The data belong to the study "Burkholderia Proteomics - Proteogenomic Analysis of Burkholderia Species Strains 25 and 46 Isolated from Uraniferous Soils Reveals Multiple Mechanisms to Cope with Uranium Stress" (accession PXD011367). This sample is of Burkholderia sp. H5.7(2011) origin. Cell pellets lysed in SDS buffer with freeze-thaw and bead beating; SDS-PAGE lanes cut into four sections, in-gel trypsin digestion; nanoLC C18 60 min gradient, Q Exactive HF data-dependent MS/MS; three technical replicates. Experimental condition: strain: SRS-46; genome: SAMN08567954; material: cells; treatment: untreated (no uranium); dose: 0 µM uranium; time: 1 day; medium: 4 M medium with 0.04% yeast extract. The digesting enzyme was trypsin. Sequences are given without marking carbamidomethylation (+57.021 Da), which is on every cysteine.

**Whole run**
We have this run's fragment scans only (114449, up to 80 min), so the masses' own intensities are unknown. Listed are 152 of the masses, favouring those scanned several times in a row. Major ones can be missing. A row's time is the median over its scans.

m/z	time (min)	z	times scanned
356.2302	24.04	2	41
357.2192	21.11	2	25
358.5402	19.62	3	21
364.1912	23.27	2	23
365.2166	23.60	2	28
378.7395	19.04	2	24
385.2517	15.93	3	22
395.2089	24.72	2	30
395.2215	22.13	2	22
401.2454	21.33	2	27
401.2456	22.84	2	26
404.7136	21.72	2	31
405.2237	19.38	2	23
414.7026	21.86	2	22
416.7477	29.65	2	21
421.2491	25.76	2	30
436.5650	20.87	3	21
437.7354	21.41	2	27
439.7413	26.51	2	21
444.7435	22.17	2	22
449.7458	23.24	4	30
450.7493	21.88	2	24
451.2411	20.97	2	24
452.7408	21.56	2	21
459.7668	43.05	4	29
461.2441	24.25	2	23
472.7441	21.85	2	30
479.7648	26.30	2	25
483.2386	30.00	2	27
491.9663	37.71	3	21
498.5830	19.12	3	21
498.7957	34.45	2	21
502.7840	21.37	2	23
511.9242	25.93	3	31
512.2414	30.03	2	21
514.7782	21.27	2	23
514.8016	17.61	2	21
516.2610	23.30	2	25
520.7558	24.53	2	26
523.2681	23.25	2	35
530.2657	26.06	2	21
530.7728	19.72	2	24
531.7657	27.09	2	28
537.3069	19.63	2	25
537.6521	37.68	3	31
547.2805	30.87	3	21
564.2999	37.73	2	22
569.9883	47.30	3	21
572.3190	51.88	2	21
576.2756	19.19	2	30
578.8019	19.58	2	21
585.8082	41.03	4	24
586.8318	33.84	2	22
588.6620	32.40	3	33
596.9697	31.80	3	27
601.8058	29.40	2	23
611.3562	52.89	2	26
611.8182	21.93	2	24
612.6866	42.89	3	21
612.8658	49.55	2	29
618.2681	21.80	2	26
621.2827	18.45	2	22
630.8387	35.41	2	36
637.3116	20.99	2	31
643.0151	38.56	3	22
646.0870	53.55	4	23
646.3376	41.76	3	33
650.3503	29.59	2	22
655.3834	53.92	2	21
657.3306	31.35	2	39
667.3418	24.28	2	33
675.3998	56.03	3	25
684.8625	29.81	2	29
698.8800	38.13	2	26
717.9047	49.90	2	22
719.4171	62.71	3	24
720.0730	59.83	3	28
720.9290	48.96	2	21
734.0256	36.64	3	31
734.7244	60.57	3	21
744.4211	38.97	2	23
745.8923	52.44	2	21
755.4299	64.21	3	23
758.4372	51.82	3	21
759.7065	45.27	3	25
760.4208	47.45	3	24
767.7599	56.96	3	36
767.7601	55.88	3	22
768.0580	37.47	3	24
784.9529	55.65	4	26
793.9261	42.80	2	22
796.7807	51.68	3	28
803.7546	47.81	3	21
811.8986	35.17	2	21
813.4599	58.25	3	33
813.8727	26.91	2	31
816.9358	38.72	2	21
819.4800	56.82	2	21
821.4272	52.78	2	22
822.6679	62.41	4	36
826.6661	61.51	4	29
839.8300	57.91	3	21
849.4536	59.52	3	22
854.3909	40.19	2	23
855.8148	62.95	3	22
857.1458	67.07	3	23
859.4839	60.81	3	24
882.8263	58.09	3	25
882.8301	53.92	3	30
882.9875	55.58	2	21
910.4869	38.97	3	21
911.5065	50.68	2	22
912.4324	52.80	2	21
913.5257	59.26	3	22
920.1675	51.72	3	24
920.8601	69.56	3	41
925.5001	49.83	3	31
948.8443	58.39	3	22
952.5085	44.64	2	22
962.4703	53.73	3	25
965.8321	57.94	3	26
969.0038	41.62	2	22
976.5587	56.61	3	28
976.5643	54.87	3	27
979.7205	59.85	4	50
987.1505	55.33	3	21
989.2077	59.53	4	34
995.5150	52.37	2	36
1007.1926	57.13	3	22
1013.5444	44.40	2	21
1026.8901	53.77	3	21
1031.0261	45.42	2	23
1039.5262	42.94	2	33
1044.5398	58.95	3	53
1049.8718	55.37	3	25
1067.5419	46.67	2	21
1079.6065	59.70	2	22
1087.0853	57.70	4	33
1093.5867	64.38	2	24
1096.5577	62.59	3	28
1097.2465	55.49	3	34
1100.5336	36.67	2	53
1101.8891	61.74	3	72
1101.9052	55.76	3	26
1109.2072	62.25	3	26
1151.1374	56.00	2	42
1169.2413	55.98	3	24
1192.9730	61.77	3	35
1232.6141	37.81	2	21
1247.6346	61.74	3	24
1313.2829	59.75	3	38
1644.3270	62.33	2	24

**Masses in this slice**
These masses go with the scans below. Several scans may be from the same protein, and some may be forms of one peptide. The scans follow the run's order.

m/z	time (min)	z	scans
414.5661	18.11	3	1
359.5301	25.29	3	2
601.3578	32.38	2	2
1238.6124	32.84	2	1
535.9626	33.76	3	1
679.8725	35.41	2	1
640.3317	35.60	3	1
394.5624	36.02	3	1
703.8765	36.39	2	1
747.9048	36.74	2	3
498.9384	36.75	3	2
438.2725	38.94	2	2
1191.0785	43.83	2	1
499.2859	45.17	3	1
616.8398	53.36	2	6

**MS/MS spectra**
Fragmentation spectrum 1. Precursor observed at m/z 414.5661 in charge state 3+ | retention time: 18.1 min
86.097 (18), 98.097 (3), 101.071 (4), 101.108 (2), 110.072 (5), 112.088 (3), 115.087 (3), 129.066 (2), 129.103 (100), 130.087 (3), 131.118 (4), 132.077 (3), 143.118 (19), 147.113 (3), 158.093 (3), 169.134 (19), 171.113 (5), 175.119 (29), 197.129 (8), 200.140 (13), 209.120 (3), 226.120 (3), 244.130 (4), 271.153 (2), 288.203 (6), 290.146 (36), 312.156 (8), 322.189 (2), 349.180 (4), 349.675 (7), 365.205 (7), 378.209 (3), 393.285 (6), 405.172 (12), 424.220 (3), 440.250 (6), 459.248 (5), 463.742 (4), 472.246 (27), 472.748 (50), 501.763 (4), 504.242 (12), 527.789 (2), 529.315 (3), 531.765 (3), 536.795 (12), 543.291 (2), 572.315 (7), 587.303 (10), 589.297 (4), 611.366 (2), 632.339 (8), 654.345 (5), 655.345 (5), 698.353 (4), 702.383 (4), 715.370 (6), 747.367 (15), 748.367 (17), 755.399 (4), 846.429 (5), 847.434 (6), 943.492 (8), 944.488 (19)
Fragment ions: 175.12 y1, 290.15 y2, 405.17 y3, 504.24 y4, 632.34 y5, 747.37 y6, 846.43 y7, 943.49 y8, 472.25 y8 2+, 171.11 b2, 158.09 y1-NH3, 143.12 a2, 312.16 internal-PVD, 440.25 internal-KPVD, 654.35 internal-PVDKVD, 101.11 immonium K, 112.09 immonium R-NH3
Candidate: VAKPVDKVDDR
Conf.: 0.99
Protein: Peptide deformylase (def_2, A0A081V8A9, Burkholderia cepacia)

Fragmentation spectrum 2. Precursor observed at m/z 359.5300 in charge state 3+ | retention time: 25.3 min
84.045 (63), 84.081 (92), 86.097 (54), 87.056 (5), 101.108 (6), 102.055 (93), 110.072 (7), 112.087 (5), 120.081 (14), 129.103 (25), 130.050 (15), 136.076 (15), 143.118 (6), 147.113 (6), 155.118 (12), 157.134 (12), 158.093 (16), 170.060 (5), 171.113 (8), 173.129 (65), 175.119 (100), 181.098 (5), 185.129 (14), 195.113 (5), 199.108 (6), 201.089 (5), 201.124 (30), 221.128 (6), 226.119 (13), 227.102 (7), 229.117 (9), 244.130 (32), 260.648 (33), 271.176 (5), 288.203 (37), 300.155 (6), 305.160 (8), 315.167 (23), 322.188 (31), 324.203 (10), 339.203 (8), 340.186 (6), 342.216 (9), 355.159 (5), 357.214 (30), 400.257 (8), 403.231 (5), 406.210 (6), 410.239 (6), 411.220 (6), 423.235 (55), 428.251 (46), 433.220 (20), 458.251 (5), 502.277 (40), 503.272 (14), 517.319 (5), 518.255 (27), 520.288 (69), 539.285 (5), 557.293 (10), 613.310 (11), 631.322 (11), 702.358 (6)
Fragment ions: 175.12 y1, 322.19 y2, 423.24 y3, 520.29 y4, 260.65 y4 2+, 244.13 b2, 357.21 b3, 428.25 b4, 557.29 b5, 158.09 y1-NH3, 305.16 y2-NH3, 406.21 y3-NH3, 502.28 y4-H2O, 631.32 y5-H2O, 702.36 y6-H2O, 226.12 b2-H2O, 227.10 b2-NH3, 339.20 b3-H2O, 340.19 b3-NH3, 410.24 b4-H2O, 411.22 b4-NH3, 539.29 b5-H2O, 101.11 a1, 400.26 a4, 157.13 internal-IA-CO, 171.11 internal-PT-CO, 181.10 internal-PT-H2O, 185.13 internal-IA, 199.11 internal-PT, 201.09 internal-AE, 201.12 internal-DI-CO, 229.12 internal-DI, 300.16 internal-DIA, 84.05 immonium E-H2O, 84.08 immonium K-NH3, 86.10 immonium L/I, 102.06 immonium E, 112.09 immonium R-NH3, 120.08 immonium F
Candidate: KDIAEPTFR
Conf.: 0.99
Protein: a variant or close relative of UPF0229 protein DM43_3557 (DM43_3557, A0AA89CII4, Burkholderia cepacia)

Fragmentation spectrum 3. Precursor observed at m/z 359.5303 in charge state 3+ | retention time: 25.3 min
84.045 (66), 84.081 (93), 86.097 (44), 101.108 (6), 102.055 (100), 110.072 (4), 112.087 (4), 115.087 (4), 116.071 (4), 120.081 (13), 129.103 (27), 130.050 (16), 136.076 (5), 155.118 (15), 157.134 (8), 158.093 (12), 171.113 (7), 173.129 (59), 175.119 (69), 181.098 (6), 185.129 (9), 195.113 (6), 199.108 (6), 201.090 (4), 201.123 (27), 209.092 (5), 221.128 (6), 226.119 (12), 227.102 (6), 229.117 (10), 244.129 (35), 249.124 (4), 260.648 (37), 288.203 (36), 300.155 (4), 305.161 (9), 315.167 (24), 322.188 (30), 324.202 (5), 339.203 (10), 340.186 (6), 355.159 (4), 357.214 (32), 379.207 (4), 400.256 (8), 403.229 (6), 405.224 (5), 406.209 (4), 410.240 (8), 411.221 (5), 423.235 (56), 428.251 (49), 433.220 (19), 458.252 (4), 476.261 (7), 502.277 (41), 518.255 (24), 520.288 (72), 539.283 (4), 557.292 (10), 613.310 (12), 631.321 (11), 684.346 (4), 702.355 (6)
Same precursor as scan 2 and at about the same time. The peaks in common include scan 2's b3, b4, b5, y1, y2, y3, y4 and y4 2+.
Fragment ions: 175.12 y1, 322.19 y2, 423.24 y3, 520.29 y4, 260.65 y4 2+, 244.13 b2, 357.21 b3, 428.25 b4, 557.29 b5, 158.09 y1-NH3, 305.16 y2-NH3, 405.22 y3-H2O, 406.21 y3-NH3, 502.28 y4-H2O, 631.32 y5-H2O, 702.36 y6-H2O, 226.12 b2-H2O, 227.10 b2-NH3, 339.20 b3-H2O, 340.19 b3-NH3, 410.24 b4-H2O, 411.22 b4-NH3, 539.28 b5-H2O, 101.11 a1, 400.26 a4, 157.13 internal-IA-CO, 171.11 internal-PT-CO, 181.10 internal-PT-H2O, 185.13 internal-IA, 199.11 internal-PT, 201.12 internal-DI-CO, 221.13 internal-TF-CO, 229.12 internal-DI, 249.12 internal-TF, 300.16 internal-DIA, 84.05 immonium E-H2O, 84.08 immonium K-NH3, 86.10 immonium L/I, 102.06 immonium E, 112.09 immonium R-NH3, 120.08 immonium F
Candidate: KDIAEPTFR
Conf.: 0.99
Protein: a variant or close relative of UPF0229 protein DM43_3557 (DM43_3557, A0AA89CII4, Burkholderia cepacia)

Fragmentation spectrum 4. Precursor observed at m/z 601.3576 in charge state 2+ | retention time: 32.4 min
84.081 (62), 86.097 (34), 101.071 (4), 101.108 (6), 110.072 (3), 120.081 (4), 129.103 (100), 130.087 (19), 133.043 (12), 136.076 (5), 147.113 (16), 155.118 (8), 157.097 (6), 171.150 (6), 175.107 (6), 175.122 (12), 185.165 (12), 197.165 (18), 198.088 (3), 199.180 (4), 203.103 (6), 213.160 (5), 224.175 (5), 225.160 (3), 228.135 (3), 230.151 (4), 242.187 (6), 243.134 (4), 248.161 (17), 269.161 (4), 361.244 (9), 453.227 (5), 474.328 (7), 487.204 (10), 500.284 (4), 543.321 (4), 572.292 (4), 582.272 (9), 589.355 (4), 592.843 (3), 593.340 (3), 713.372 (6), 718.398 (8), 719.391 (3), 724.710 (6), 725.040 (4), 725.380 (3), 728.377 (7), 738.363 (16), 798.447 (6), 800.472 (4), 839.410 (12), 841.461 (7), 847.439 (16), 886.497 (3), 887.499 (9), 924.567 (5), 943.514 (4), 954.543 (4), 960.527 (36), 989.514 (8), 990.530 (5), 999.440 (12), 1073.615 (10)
Fragment ions: 147.11 y1, 248.16 y2, 361.24 y3, 474.33 y4, 589.36 y5, 718.40 y6, 847.44 y7, 960.53 y8, 1073.62 y9, 242.19 b2, 728.38 b6, 841.46 b7, 954.54 b8, 129.10 y1-H2O, 130.09 y1-NH3, 230.15 y2-H2O, 224.18 b2-H2O, 225.16 b2-NH3, 101.11 a1, 592.84 precursor-NH3 2+, 487.20 internal-LEED, 84.08 immonium K-NH3, 86.10 immonium L/I, 593.34 precursor-NH3 2+ 13C
Candidate: KILEEDILTK
Conf.: 0.99
Protein: UPF0229 protein DM43_3557 (DM43_3557, A0AA89CII4, Burkholderia cepacia)

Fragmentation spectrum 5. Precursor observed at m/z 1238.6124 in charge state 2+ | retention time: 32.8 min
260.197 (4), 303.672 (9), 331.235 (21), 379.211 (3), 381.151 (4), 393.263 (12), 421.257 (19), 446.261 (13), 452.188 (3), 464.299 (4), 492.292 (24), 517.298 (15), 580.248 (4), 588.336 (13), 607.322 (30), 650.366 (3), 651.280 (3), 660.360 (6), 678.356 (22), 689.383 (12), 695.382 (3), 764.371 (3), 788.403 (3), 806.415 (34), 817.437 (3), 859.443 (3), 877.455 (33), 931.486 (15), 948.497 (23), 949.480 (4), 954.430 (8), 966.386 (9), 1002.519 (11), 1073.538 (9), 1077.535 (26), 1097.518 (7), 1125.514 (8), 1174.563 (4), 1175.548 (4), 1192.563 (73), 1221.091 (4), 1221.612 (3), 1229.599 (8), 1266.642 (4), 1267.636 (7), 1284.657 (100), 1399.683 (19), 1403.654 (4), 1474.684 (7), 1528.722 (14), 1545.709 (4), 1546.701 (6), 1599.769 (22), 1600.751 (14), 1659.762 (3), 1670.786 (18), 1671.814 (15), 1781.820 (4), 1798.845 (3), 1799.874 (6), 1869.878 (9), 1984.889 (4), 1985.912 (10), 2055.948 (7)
Fragment ions: 260.20 y2, 331.24 y3, 446.26 y4, 517.30 y5, 588.34 y6, 689.38 y7, 817.44 y8, 931.49 y9, 1002.52 y10, 1073.54 y11, 1284.66 y13, 1399.68 y14, 1528.72 y15, 1599.77 y16, 1670.79 y17, 1798.85 y18, 1869.88 y19, 1984.89 y20, 2055.95 y21, 1125.51 y23 2+, 421.26 b4, 492.29 b5, 607.32 b6, 678.36 b7, 806.42 b8, 877.46 b9, 948.50 b10, 1077.54 b11, 1192.56 b12, 1403.65 b14, 1474.68 b15, 1545.71 b16, 1659.76 b17, 1266.64 y13-H2O, 1267.64 y13-NH3, 1781.82 y18-NH3, 788.40 b8-H2O, 859.44 b9-H2O, 1174.56 b12-H2O, 1175.55 b12-NH3, 764.37 b16-H2O 2+, 393.26 a4, 464.30 a5, 650.37 a7, 1229.60 precursor-H2O 2+, 379.21 internal-LGHA, 381.15 internal-GHAD, 1546.70 b16 13C
Candidate: LLGHADAQAAEDPNAANQTAADAIK
Conf.: 0.99
Protein: Peptidoglycan-binding protein LysM (BW685_04935, A0A1R1JGL5, Burkholderia ubonensis)

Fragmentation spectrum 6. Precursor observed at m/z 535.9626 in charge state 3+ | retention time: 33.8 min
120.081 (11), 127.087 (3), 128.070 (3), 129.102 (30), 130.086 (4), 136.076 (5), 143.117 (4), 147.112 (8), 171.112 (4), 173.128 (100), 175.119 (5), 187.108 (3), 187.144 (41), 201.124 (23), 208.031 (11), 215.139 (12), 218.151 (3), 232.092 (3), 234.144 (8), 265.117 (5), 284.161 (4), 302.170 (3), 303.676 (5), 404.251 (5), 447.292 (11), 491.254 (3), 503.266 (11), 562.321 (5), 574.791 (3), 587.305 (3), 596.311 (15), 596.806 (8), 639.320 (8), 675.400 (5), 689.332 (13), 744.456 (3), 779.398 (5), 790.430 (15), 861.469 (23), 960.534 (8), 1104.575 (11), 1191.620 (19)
Fragment ions: 147.11 y1, 218.15 y2, 447.29 y4, 562.32 y5, 675.40 y6, 790.43 y7, 861.47 y8, 960.53 y9, 1104.58 y11, 1191.62 y12, 596.31 y12 2+, 201.12 b2, 302.17 b3, 129.10 y1-H2O, 130.09 y1-NH3, 587.31 y12-H2O 2+, 284.16 b3-H2O, 173.13 a2, 143.12 internal-VA-CO, 171.11 internal-VA, 187.11 internal-SV, 187.14 internal-TL-CO, 215.14 internal-TL, 232.09 internal-SGS
Candidate: TVTLSGSVADLDTKAK
Conf.: 0.99
Protein: Peptidoglycan-binding protein LysM (BW685_04935, A0A1R1JGL5, Burkholderia ubonensis)

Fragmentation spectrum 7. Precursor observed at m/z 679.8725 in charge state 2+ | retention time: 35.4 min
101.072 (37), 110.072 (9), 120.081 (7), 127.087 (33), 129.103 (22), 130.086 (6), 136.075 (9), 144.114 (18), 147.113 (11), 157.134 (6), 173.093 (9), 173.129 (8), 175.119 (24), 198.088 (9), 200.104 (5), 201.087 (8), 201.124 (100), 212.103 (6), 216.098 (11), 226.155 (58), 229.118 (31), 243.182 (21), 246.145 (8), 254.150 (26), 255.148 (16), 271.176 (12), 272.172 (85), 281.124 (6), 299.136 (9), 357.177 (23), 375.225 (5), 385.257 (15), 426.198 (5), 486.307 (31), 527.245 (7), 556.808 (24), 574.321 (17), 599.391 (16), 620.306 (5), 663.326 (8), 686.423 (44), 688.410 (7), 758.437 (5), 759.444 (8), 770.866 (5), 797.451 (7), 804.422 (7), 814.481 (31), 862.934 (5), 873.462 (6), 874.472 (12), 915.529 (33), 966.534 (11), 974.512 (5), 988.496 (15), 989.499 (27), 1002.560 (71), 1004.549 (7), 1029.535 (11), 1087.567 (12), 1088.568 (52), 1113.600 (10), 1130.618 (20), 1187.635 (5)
Fragment ions: 175.12 y1, 272.17 y2, 385.26 y3, 486.31 y4, 599.39 y5, 686.42 y6, 814.48 y7, 915.53 y8, 1002.56 y9, 1130.62 y10, 229.12 b2, 357.18 b3, 1087.57 b10, 255.15 y2-NH3, 797.45 y7-NH3, 1113.60 y10-NH3, 556.81 y10-H2O 2+, 426.20 b4-H2O, 527.25 b5-H2O, 201.12 a2, 198.09 internal-QS-H2O, 216.10 internal-QS, 101.07 immonium Q
Candidate: DIQSTQSITIPR
Conf.: 0.99
Protein: UPF0229 protein DM43_3557 (DM43_3557, A0AA89CII4, Burkholderia cepacia)

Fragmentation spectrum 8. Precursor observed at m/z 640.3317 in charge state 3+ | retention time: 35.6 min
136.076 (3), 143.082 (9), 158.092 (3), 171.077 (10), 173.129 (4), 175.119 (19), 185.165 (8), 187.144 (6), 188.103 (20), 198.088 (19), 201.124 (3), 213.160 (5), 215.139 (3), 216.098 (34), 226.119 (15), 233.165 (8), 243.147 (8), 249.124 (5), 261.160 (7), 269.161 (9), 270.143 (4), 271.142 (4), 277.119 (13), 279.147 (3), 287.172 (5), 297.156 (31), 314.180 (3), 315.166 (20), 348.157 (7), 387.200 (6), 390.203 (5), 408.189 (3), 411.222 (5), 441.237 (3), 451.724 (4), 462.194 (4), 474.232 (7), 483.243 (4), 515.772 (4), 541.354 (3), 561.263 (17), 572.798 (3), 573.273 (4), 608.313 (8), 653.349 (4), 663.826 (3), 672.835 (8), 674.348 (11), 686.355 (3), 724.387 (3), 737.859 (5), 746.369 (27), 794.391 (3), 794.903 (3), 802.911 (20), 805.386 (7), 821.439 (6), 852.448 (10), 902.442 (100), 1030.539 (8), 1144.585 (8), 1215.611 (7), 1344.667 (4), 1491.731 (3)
Fragment ions: 175.12 y1, 387.20 y3, 474.23 y4, 561.26 y5, 674.35 y6, 805.39 y7, 902.44 y8, 451.72 y8 2+, 1030.54 y9, 515.77 y9 2+, 1144.59 y10, 572.80 y10 2+, 1215.61 y11, 608.31 y11 2+, 1344.67 y12, 672.84 y12 2+, 1491.73 y13, 746.37 y13 2+, 802.91 y14 2+, 852.45 y15 2+, 216.10 b2, 315.17 b3, 158.09 y1-NH3, 663.83 y12-H2O 2+, 737.86 y13-NH3 2+, 794.39 y14-NH3 2+, 198.09 b2-H2O, 297.16 b3-H2O, 411.22 b4-NH3, 686.36 b6-H2O, 188.10 a2, 287.17 a3, 173.13 internal-TV-CO, 185.17 internal-VI-CO, 201.12 internal-TV, 213.16 internal-VI, 233.17 internal-IF-CO, 243.15 internal-NK, 249.12 internal-FE-CO, 261.16 internal-IF, 277.12 internal-FE, 348.16 internal-FEA, 390.20 internal-IFE
Candidate: NTVIFEANKPMLSSPDR
Conf.: 0.99
Protein: a variant or close relative of Peptidoglycan-binding protein LysM (BW685_04935, A0A1R1JGL5, Burkholderia ubonensis)

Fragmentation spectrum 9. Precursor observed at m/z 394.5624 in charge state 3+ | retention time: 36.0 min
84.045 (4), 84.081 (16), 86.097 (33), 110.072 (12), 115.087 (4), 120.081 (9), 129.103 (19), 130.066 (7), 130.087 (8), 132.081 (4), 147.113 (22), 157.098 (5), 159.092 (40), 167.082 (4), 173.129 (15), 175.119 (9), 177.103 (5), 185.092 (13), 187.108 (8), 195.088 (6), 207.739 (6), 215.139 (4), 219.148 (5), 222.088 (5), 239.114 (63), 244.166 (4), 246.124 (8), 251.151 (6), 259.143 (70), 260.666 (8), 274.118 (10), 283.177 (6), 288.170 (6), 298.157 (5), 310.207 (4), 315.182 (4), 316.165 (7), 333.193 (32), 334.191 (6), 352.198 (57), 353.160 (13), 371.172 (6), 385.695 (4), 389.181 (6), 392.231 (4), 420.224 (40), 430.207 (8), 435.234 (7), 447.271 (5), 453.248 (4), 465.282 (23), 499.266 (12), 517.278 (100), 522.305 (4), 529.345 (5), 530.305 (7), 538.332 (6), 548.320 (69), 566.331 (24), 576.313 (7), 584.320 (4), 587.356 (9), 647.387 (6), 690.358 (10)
Fragment ions: 147.11 y1, 333.19 y2, 420.22 y3, 517.28 y4, 259.14 y4 2+, 239.11 b2, 352.20 b3, 465.28 b4, 566.33 b5, 129.10 y1-H2O, 130.09 y1-NH3, 315.18 y2-H2O, 316.17 y2-NH3, 499.27 y4-H2O, 334.19 b3-H2O, 447.27 b4-H2O, 548.32 b5-H2O, 647.39 b6-H2O, 538.33 a5, 157.10 internal-PS-CO, 167.08 internal-PS-H2O, 185.09 internal-PS, 215.14 internal-LT, 246.12 internal-SW-CO, 251.15 internal-HL, 274.12 internal-SW, 353.16 internal-PSW-H2O, 371.17 internal-PSW, 84.08 immonium K-NH3, 86.10 immonium L/I, 110.07 immonium H, 159.09 immonium W
Candidate: THLLTVPSWK
Conf.: 0.99
Protein: UPF0229 protein DM43_3557 (DM43_3557, A0AA89CII4, Burkholderia cepacia)

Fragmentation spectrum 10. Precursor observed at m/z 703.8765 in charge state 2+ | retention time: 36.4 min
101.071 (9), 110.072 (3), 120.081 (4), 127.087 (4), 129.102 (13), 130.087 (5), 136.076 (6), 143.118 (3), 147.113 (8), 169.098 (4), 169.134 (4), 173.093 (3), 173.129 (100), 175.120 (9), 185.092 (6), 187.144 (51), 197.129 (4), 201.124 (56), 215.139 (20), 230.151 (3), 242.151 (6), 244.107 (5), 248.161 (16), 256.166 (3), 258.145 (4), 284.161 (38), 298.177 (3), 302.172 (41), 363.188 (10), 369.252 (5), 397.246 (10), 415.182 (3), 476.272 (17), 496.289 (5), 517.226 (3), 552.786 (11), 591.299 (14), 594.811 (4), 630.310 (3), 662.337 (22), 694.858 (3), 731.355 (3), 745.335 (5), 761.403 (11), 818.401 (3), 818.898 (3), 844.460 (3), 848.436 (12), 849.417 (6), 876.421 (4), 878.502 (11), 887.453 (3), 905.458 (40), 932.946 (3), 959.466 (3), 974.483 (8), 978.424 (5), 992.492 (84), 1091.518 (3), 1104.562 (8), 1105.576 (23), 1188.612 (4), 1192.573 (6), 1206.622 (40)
Relative to scan 6, this peptide measures about 199.13 Da lighter. Recurring here: that scan's b2, b3 and y1. Moved by the same mass: scan 6's y4 to 248.16 (y2 here), y5 to 363.19 (y3 here), y6 to 476.27 (y4 here), y7 to 591.30 (y5 here), y8 to 662.34 (y6 here).
Fragment ions: 147.11 y1, 248.16 y2, 363.19 y3, 476.27 y4, 591.30 y5, 662.34 y6, 761.40 y7, 848.44 y8, 905.46 y9, 992.49 y10, 1105.58 y11, 1206.62 y12, 201.12 b2, 302.17 b3, 129.10 y1-H2O, 130.09 y1-NH3, 230.15 y2-H2O, 887.45 y9-H2O, 974.48 y10-H2O, 1188.61 y12-H2O, 594.81 y12-H2O 2+, 284.16 b3-H2O, 397.25 b4-H2O, 173.13 a2, 187.14 internal-TL-CO, 197.13 internal-TL-H2O, 215.14 internal-TL, 258.15 internal-LSG, 415.18 internal-ADLD
Candidate: TVTLSGSVADLDTK
Conf.: 0.99
Protein: Peptidoglycan-binding protein LysM (BW685_04935, A0A1R1JGL5, Burkholderia ubonensis)

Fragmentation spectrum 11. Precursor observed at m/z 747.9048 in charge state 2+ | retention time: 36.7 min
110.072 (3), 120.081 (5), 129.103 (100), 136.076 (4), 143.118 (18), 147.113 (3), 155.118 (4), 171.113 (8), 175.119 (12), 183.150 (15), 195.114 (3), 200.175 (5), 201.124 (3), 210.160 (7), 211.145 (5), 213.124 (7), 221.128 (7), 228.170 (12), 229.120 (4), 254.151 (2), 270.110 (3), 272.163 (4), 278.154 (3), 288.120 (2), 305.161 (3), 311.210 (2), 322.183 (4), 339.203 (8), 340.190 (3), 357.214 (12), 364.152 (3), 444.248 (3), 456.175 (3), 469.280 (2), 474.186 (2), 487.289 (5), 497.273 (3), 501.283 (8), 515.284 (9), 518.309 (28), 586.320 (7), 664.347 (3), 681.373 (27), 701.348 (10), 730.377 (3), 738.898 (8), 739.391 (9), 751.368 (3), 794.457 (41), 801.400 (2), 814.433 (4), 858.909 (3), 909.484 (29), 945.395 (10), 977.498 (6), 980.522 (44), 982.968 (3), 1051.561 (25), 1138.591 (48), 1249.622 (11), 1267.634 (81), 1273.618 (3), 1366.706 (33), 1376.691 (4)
Fragment ions: 175.12 y1, 518.31 y4, 681.37 y5, 794.46 y6, 909.48 y7, 980.52 y8, 1051.56 y9, 1138.59 y10, 1267.63 y11, 1366.71 y12, 228.17 b2, 357.21 b3, 444.25 b4, 515.28 b5, 586.32 b6, 701.35 b7, 814.43 b8, 977.50 b9, 305.16 y2-NH3, 501.28 y4-NH3, 664.35 y5-NH3, 1249.62 y11-H2O, 210.16 b2-H2O, 211.15 b2-NH3, 339.20 b3-H2O, 340.19 b3-NH3, 497.27 b5-H2O, 200.18 a2, 487.29 a5, 738.90 precursor-H2O 2+, 739.39 precursor-NH3 2+, 201.12 internal-VE-CO, 229.12 internal-VE, 270.11 internal-ESA-H2O, 288.12 internal-ESA, 120.08 immonium F, 136.08 immonium Y
Candidate: KVESAADIYPVFR
Conf.: 0.99
Protein: UPF0229 protein DM43_3557 (DM43_3557, A0AA89CII4, Burkholderia cepacia)

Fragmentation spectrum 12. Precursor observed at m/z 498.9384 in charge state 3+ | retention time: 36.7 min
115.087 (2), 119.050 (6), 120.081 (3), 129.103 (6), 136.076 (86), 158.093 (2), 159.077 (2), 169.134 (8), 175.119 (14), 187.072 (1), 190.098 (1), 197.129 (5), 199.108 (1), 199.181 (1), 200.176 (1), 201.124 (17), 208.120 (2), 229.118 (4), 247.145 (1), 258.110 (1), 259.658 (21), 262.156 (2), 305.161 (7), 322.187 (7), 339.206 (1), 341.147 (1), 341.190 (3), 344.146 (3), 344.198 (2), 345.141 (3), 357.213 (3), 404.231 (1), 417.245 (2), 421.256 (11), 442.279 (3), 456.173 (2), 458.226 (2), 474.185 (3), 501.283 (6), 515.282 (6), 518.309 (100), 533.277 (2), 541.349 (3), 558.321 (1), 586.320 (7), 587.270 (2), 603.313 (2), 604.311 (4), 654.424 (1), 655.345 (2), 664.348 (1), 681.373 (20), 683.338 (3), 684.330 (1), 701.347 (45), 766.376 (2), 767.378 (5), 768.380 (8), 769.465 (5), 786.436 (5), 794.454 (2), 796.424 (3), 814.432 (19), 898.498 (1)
The same neutral mass as scan 11, in a different charge state and at about the same time. Shared peaks include scan 11's b5, b6, b7, b8, y1, y4, y5 and y6.
Fragment ions: 175.12 y1, 322.19 y2, 421.26 y3, 518.31 y4, 259.66 y4 2+, 681.37 y5, 341.19 y5 2+, 794.45 y6, 357.21 b3, 515.28 b5, 586.32 b6, 701.35 b7, 814.43 b8, 158.09 y1-NH3, 305.16 y2-NH3, 404.23 y3-NH3, 501.28 y4-NH3, 664.35 y5-NH3, 339.21 b3-H2O, 683.34 b7-H2O, 796.42 b8-H2O, 200.18 a2, 558.32 a6, 786.44 a8, 159.08 internal-SA, 169.13 internal-PV-CO, 187.07 internal-AD, 197.13 internal-PV, 201.12 internal-VE-CO, 229.12 internal-VE, 247.15 internal-VF, 258.11 internal-AAD, 344.20 internal-PVF, 345.14 internal-SAAD, 120.08 immonium F, 136.08 immonium Y
Candidate: KVESAADIYPVFR
Conf.: 0.99
Protein: UPF0229 protein DM43_3557 (DM43_3557, A0AA89CII4, Burkholderia cepacia)

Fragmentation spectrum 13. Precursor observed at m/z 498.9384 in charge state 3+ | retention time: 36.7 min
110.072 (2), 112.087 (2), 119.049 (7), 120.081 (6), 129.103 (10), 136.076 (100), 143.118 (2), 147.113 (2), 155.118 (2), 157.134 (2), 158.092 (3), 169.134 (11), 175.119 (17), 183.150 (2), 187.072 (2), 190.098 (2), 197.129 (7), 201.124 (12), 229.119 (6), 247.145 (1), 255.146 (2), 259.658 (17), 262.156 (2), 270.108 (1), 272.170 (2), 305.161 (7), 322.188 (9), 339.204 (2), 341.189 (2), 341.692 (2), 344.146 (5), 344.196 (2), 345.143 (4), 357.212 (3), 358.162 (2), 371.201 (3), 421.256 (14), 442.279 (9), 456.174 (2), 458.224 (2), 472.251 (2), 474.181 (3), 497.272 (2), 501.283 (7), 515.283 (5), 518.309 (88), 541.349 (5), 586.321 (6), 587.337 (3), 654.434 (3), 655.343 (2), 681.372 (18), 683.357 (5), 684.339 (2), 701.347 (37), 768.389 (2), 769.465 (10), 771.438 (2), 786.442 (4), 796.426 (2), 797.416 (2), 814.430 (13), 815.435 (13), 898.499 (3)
Same precursor as scan 12 and at about the same time. Shared peaks include that scan's b8, y1, y2, y3, y4, y4 2+, y5 and y5 2+.
Fragment ions: 175.12 y1, 322.19 y2, 421.26 y3, 518.31 y4, 259.66 y4 2+, 681.37 y5, 341.19 y5 2+, 357.21 b3, 515.28 b5, 586.32 b6, 701.35 b7, 814.43 b8, 158.09 y1-NH3, 305.16 y2-NH3, 501.28 y4-NH3, 339.20 b3-H2O, 497.27 b5-H2O, 796.43 b8-H2O, 786.44 a8, 169.13 internal-PV-CO, 187.07 internal-AD, 197.13 internal-PV, 201.12 internal-VE-CO, 229.12 internal-VE, 247.15 internal-VF, 344.20 internal-PVF, 345.14 internal-SAAD, 112.09 immonium R-NH3, 120.08 immonium F, 136.08 immonium Y, 815.44 b8 13C
Candidate: KVESAADIYPVFR
Conf.: 0.99
Protein: UPF0229 protein DM43_3557 (DM43_3557, A0AA89CII4, Burkholderia cepacia)

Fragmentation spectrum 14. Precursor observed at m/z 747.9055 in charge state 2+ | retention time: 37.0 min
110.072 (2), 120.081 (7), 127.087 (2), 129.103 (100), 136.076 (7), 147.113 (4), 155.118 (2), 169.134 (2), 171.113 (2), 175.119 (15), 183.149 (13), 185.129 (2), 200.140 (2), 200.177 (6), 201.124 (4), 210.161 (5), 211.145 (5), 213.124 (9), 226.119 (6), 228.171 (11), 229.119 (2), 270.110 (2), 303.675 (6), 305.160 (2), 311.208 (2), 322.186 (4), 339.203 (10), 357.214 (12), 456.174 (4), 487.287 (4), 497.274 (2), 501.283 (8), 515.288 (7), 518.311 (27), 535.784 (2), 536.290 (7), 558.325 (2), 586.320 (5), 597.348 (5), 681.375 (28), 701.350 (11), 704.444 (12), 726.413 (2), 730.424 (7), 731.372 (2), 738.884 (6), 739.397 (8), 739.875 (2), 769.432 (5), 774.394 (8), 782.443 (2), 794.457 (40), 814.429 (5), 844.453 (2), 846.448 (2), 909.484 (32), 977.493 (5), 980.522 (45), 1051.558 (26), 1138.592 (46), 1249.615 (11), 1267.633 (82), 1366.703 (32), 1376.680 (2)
Same precursor as scan 11 and at about the same time. Recurring here: that scan's y5, y6, y7, y8, y9, y10, y11 and y12.
Fragment ions: 175.12 y1, 322.19 y2, 518.31 y4, 681.38 y5, 794.46 y6, 909.48 y7, 980.52 y8, 1051.56 y9, 1138.59 y10, 1267.63 y11, 1366.70 y12, 228.17 b2, 357.21 b3, 515.29 b5, 586.32 b6, 701.35 b7, 814.43 b8, 977.49 b9, 305.16 y2-NH3, 501.28 y4-NH3, 1249.62 y11-H2O, 210.16 b2-H2O, 211.15 b2-NH3, 339.20 b3-H2O, 497.27 b5-H2O, 200.18 a2, 487.29 a5, 558.33 a6, 201.12 internal-VE-CO, 229.12 internal-VE, 120.08 immonium F, 136.08 immonium Y
Candidate: KVESAADIYPVFR
Conf.: 0.99
Protein: UPF0229 protein DM43_3557 (DM43_3557, A0AA89CII4, Burkholderia cepacia)

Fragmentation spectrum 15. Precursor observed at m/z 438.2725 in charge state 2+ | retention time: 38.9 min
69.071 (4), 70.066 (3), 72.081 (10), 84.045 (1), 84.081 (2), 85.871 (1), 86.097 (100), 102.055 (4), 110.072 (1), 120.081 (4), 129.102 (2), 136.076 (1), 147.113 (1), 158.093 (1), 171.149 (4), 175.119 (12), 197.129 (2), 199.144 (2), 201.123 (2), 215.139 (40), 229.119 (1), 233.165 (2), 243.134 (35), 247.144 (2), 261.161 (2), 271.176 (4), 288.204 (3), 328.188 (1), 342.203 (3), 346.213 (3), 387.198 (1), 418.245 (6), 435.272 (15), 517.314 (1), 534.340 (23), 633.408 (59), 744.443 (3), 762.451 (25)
Fragment ions: 175.12 y1, 288.20 y2, 435.27 y3, 534.34 y4, 633.41 y5, 762.45 y6, 243.13 b2, 342.20 b3, 158.09 y1-NH3, 271.18 y2-NH3, 418.25 y3-NH3, 517.31 y4-NH3, 744.44 y6-H2O, 215.14 a2, 171.15 internal-VV-CO, 199.14 internal-VV, 201.12 internal-EV-CO, 229.12 internal-EV, 233.17 internal-FI-CO, 247.14 internal-VF, 261.16 internal-FI, 328.19 internal-EVV, 346.21 internal-VVF, 72.08 immonium V, 84.05 immonium E-H2O, 86.10 immonium L/I, 102.06 immonium E, 120.08 immonium F
Candidate: IEVVFIR
Conf.: 0.99
Protein: UPF0229 protein DM43_3557 (DM43_3557, A0AA89CII4, Burkholderia cepacia)

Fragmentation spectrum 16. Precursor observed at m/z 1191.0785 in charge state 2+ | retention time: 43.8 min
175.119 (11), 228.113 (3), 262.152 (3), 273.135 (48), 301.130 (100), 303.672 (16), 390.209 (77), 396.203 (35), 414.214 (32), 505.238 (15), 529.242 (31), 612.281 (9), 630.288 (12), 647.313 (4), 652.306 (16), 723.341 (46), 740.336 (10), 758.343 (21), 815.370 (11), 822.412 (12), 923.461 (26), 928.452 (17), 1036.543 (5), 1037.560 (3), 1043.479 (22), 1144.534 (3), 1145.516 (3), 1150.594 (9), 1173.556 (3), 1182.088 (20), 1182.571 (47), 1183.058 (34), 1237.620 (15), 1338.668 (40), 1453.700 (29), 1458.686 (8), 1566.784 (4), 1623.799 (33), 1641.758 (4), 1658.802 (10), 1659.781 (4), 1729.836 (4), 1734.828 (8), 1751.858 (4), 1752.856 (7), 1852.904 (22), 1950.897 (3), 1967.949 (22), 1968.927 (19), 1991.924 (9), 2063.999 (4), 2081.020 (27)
Fragment ions: 175.12 y1, 262.15 y2, 390.21 y4, 505.24 y5, 652.31 y6, 723.34 y7, 822.41 y8, 923.46 y9, 1036.54 y10, 1150.59 y11, 1237.62 y12, 1338.67 y13, 1453.70 y14, 1566.78 y15, 1623.80 y16, 1751.86 y17, 1852.90 y18, 1967.95 y19, 2081.02 y20, 301.13 b2, 414.21 b3, 529.24 b4, 630.29 b5, 758.34 b6, 815.37 b7, 928.45 b8, 1043.48 b9, 1144.53 b10, 1458.69 b13, 1658.80 b15, 1729.84 b16, 1991.92 b18, 1734.83 y17-NH3, 1950.90 y19-NH3, 2064.00 y20-NH3, 396.20 b3-H2O, 612.28 b5-H2O, 740.34 b6-H2O, 273.14 a2, 1182.57 precursor-NH3 2+, 1752.86 y17 13C
Candidate: HYIDTQGLDTSNLTVAFDGASR
Conf.: 0.99
Protein: Peptidoglycan-binding protein LysM (BW685_04935, A0A1R1JGL5, Burkholderia ubonensis)

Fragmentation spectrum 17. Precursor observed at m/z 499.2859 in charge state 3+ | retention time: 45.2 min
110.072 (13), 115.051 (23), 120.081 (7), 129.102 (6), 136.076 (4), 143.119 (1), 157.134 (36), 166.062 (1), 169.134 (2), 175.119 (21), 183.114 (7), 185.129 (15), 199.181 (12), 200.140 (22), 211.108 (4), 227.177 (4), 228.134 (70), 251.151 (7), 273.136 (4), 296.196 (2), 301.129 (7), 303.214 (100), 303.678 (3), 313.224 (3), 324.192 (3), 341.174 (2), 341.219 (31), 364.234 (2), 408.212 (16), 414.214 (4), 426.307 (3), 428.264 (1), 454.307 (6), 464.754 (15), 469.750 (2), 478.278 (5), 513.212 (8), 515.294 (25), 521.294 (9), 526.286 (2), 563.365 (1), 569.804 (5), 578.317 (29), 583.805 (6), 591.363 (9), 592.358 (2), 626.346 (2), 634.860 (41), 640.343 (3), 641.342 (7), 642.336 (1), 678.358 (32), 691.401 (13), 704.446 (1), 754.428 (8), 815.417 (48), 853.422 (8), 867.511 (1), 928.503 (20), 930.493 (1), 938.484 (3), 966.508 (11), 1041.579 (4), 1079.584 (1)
Fragment ions: 175.12 y1, 303.21 y2, 515.29 y4, 678.36 y5, 815.42 y6, 408.21 y6 2+, 928.50 y7, 464.75 y7 2+, 1041.58 y8, 521.29 y8 2+, 578.32 y9 2+, 634.86 y10 2+, 691.40 y11 2+, 115.05 b1, 228.13 b2, 341.22 b3, 569.80 y9-NH3 2+, 626.35 y10-NH3 2+, 200.14 a2, 313.22 a3, 199.18 internal-LL-CO, 227.18 internal-LL, 251.15 internal-LH, 273.14 internal-HY-CO, 301.13 internal-HY, 364.23 internal-ILH, 414.21 internal-LHY, 478.28 internal-NILH, 513.21 internal-HYPD, 110.07 immonium H, 136.08 immonium Y
Candidate: (carb)-ALLNILHYPDKR
Conf.: 0.45
Other candidates: (carb)-ALLNIIHYPDKR (prob. 0.45); other (prob. 0.10)
Protein: Peptide deformylase (def_2, A0A081V8A9, Burkholderia cepacia)

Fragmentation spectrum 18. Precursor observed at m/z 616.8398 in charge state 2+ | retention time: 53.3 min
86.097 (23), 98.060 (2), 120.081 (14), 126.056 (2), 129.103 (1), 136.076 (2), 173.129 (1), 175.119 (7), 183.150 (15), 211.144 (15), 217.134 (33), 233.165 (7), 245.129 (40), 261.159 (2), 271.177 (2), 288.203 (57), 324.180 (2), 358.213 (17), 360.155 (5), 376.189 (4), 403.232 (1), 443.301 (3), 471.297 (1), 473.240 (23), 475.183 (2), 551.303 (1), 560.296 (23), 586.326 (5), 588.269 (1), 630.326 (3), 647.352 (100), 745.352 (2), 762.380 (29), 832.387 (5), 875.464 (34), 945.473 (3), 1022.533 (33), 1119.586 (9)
Fragment ions: 175.12 y1, 288.20 y2, 403.23 y3, 647.35 y5, 324.18 y5 2+, 762.38 y6, 875.46 y7, 1022.53 y8, 1119.59 y9, 560.30 y9 2+, 211.14 b2, 358.21 b3, 471.30 b4, 586.33 b5, 945.47 b8, 271.18 y2-NH3, 630.33 y5-NH3, 745.35 y6-NH3, 183.15 a2, 443.30 a4, 217.13 internal-PF-CO, 233.17 internal-FI-CO, 245.13 internal-PF, 261.16 internal-FI, 360.16 internal-DPF, 376.19 internal-FID, 473.24 internal-PFID, 475.18 internal-DPFD, 86.10 immonium L/I, 120.08 immonium F
Candidate: IPFIDPFDLR
Conf.: 0.99
Protein: UPF0229 protein DM43_3557 (DM43_3557, A0AA89CII4, Burkholderia cepacia)

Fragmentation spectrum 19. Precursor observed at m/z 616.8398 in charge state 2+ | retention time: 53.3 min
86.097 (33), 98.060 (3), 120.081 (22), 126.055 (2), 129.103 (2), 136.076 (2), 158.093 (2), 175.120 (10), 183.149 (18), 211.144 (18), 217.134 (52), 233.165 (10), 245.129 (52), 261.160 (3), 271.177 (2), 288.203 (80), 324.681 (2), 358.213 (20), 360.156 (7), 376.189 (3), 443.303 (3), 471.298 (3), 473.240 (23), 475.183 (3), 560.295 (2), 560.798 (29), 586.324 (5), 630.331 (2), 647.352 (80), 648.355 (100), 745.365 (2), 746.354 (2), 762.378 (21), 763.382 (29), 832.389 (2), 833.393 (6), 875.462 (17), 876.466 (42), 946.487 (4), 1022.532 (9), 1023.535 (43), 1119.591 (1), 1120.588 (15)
The same precursor as scan 18 and at about the same time. Shared peaks include that scan's y1, y2, y5, y6, y7, y8, y9 and y9 2+.
Fragment ions: 175.12 y1, 288.20 y2, 647.35 y5, 762.38 y6, 875.46 y7, 1022.53 y8, 1119.59 y9, 560.30 y9 2+, 211.14 b2, 358.21 b3, 471.30 b4, 586.32 b5, 158.09 y1-NH3, 271.18 y2-NH3, 630.33 y5-NH3, 183.15 a2, 443.30 a4, 217.13 internal-PF-CO, 233.17 internal-FI-CO, 245.13 internal-PF, 261.16 internal-FI, 360.16 internal-DPF, 376.19 internal-FID, 473.24 internal-PFID, 475.18 internal-DPFD, 86.10 immonium L/I, 120.08 immonium F
Candidate: IPFIDPFDLR
Conf.: 0.99
Protein: UPF0229 protein DM43_3557 (DM43_3557, A0AA89CII4, Burkholderia cepacia)

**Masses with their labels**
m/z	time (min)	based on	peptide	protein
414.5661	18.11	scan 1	VAKPVDKVDDR	Peptide deformylase (A0A081V8A9)
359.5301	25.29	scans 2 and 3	KDIAEPTFR	a variant or close relative of UPF0229 protein DM43_3557 (A0AA89CII4)
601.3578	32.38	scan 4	KILEEDILTK	UPF0229 protein DM43_3557 (A0AA89CII4)
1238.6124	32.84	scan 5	LLGHADAQAAEDPNAANQTAADAIK	Peptidoglycan-binding protein LysM (A0A1R1JGL5)
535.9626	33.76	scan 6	TVTLSGSVADLDTKAK	Peptidoglycan-binding protein LysM (A0A1R1JGL5)
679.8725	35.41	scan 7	DIQSTQSITIPR	UPF0229 protein DM43_3557 (A0AA89CII4)
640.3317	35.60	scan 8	NTVIFEANKPMLSSPDR	a variant or close relative of Peptidoglycan-binding protein LysM (A0A1R1JGL5)
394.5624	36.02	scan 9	THLLTVPSWK	UPF0229 protein DM43_3557 (A0AA89CII4)
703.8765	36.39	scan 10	TVTLSGSVADLDTK	Peptidoglycan-binding protein LysM (A0A1R1JGL5)
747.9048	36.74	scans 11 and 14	KVESAADIYPVFR	UPF0229 protein DM43_3557 (A0AA89CII4)
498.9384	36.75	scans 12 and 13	KVESAADIYPVFR	UPF0229 protein DM43_3557 (A0AA89CII4)
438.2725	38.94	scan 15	IEVVFIR	UPF0229 protein DM43_3557 (A0AA89CII4)
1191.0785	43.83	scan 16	HYIDTQGLDTSNLTVAFDGASR	Peptidoglycan-binding protein LysM (A0A1R1JGL5)
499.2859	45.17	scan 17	(carb)-ALLNILHYPDKR (I or L uncertain)	Peptide deformylase (A0A081V8A9)
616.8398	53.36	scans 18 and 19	IPFIDPFDLR	UPF0229 protein DM43_3557 (A0AA89CII4)

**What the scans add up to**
- Scans 1 and 17: 2 peptides of Peptide deformylase (def_2, A0A081V8A9, Burkholderia cepacia). These scans cover residues 2-13 and 17-27 of its 167 residues.
- Scans 2, 3, 4, 7, 9, 11, 12, 13, 14, 15, 18 and 19: 7 peptides of UPF0229 protein DM43_3557 (DM43_3557, A0AA89CII4, Burkholderia cepacia) or of its close relatives.
- Scans 5, 6, 8, 10 and 16: 5 peptides of Peptidoglycan-binding protein LysM (BW685_04935, A0A1R1JGL5, Burkholderia ubonensis) or of its close relatives.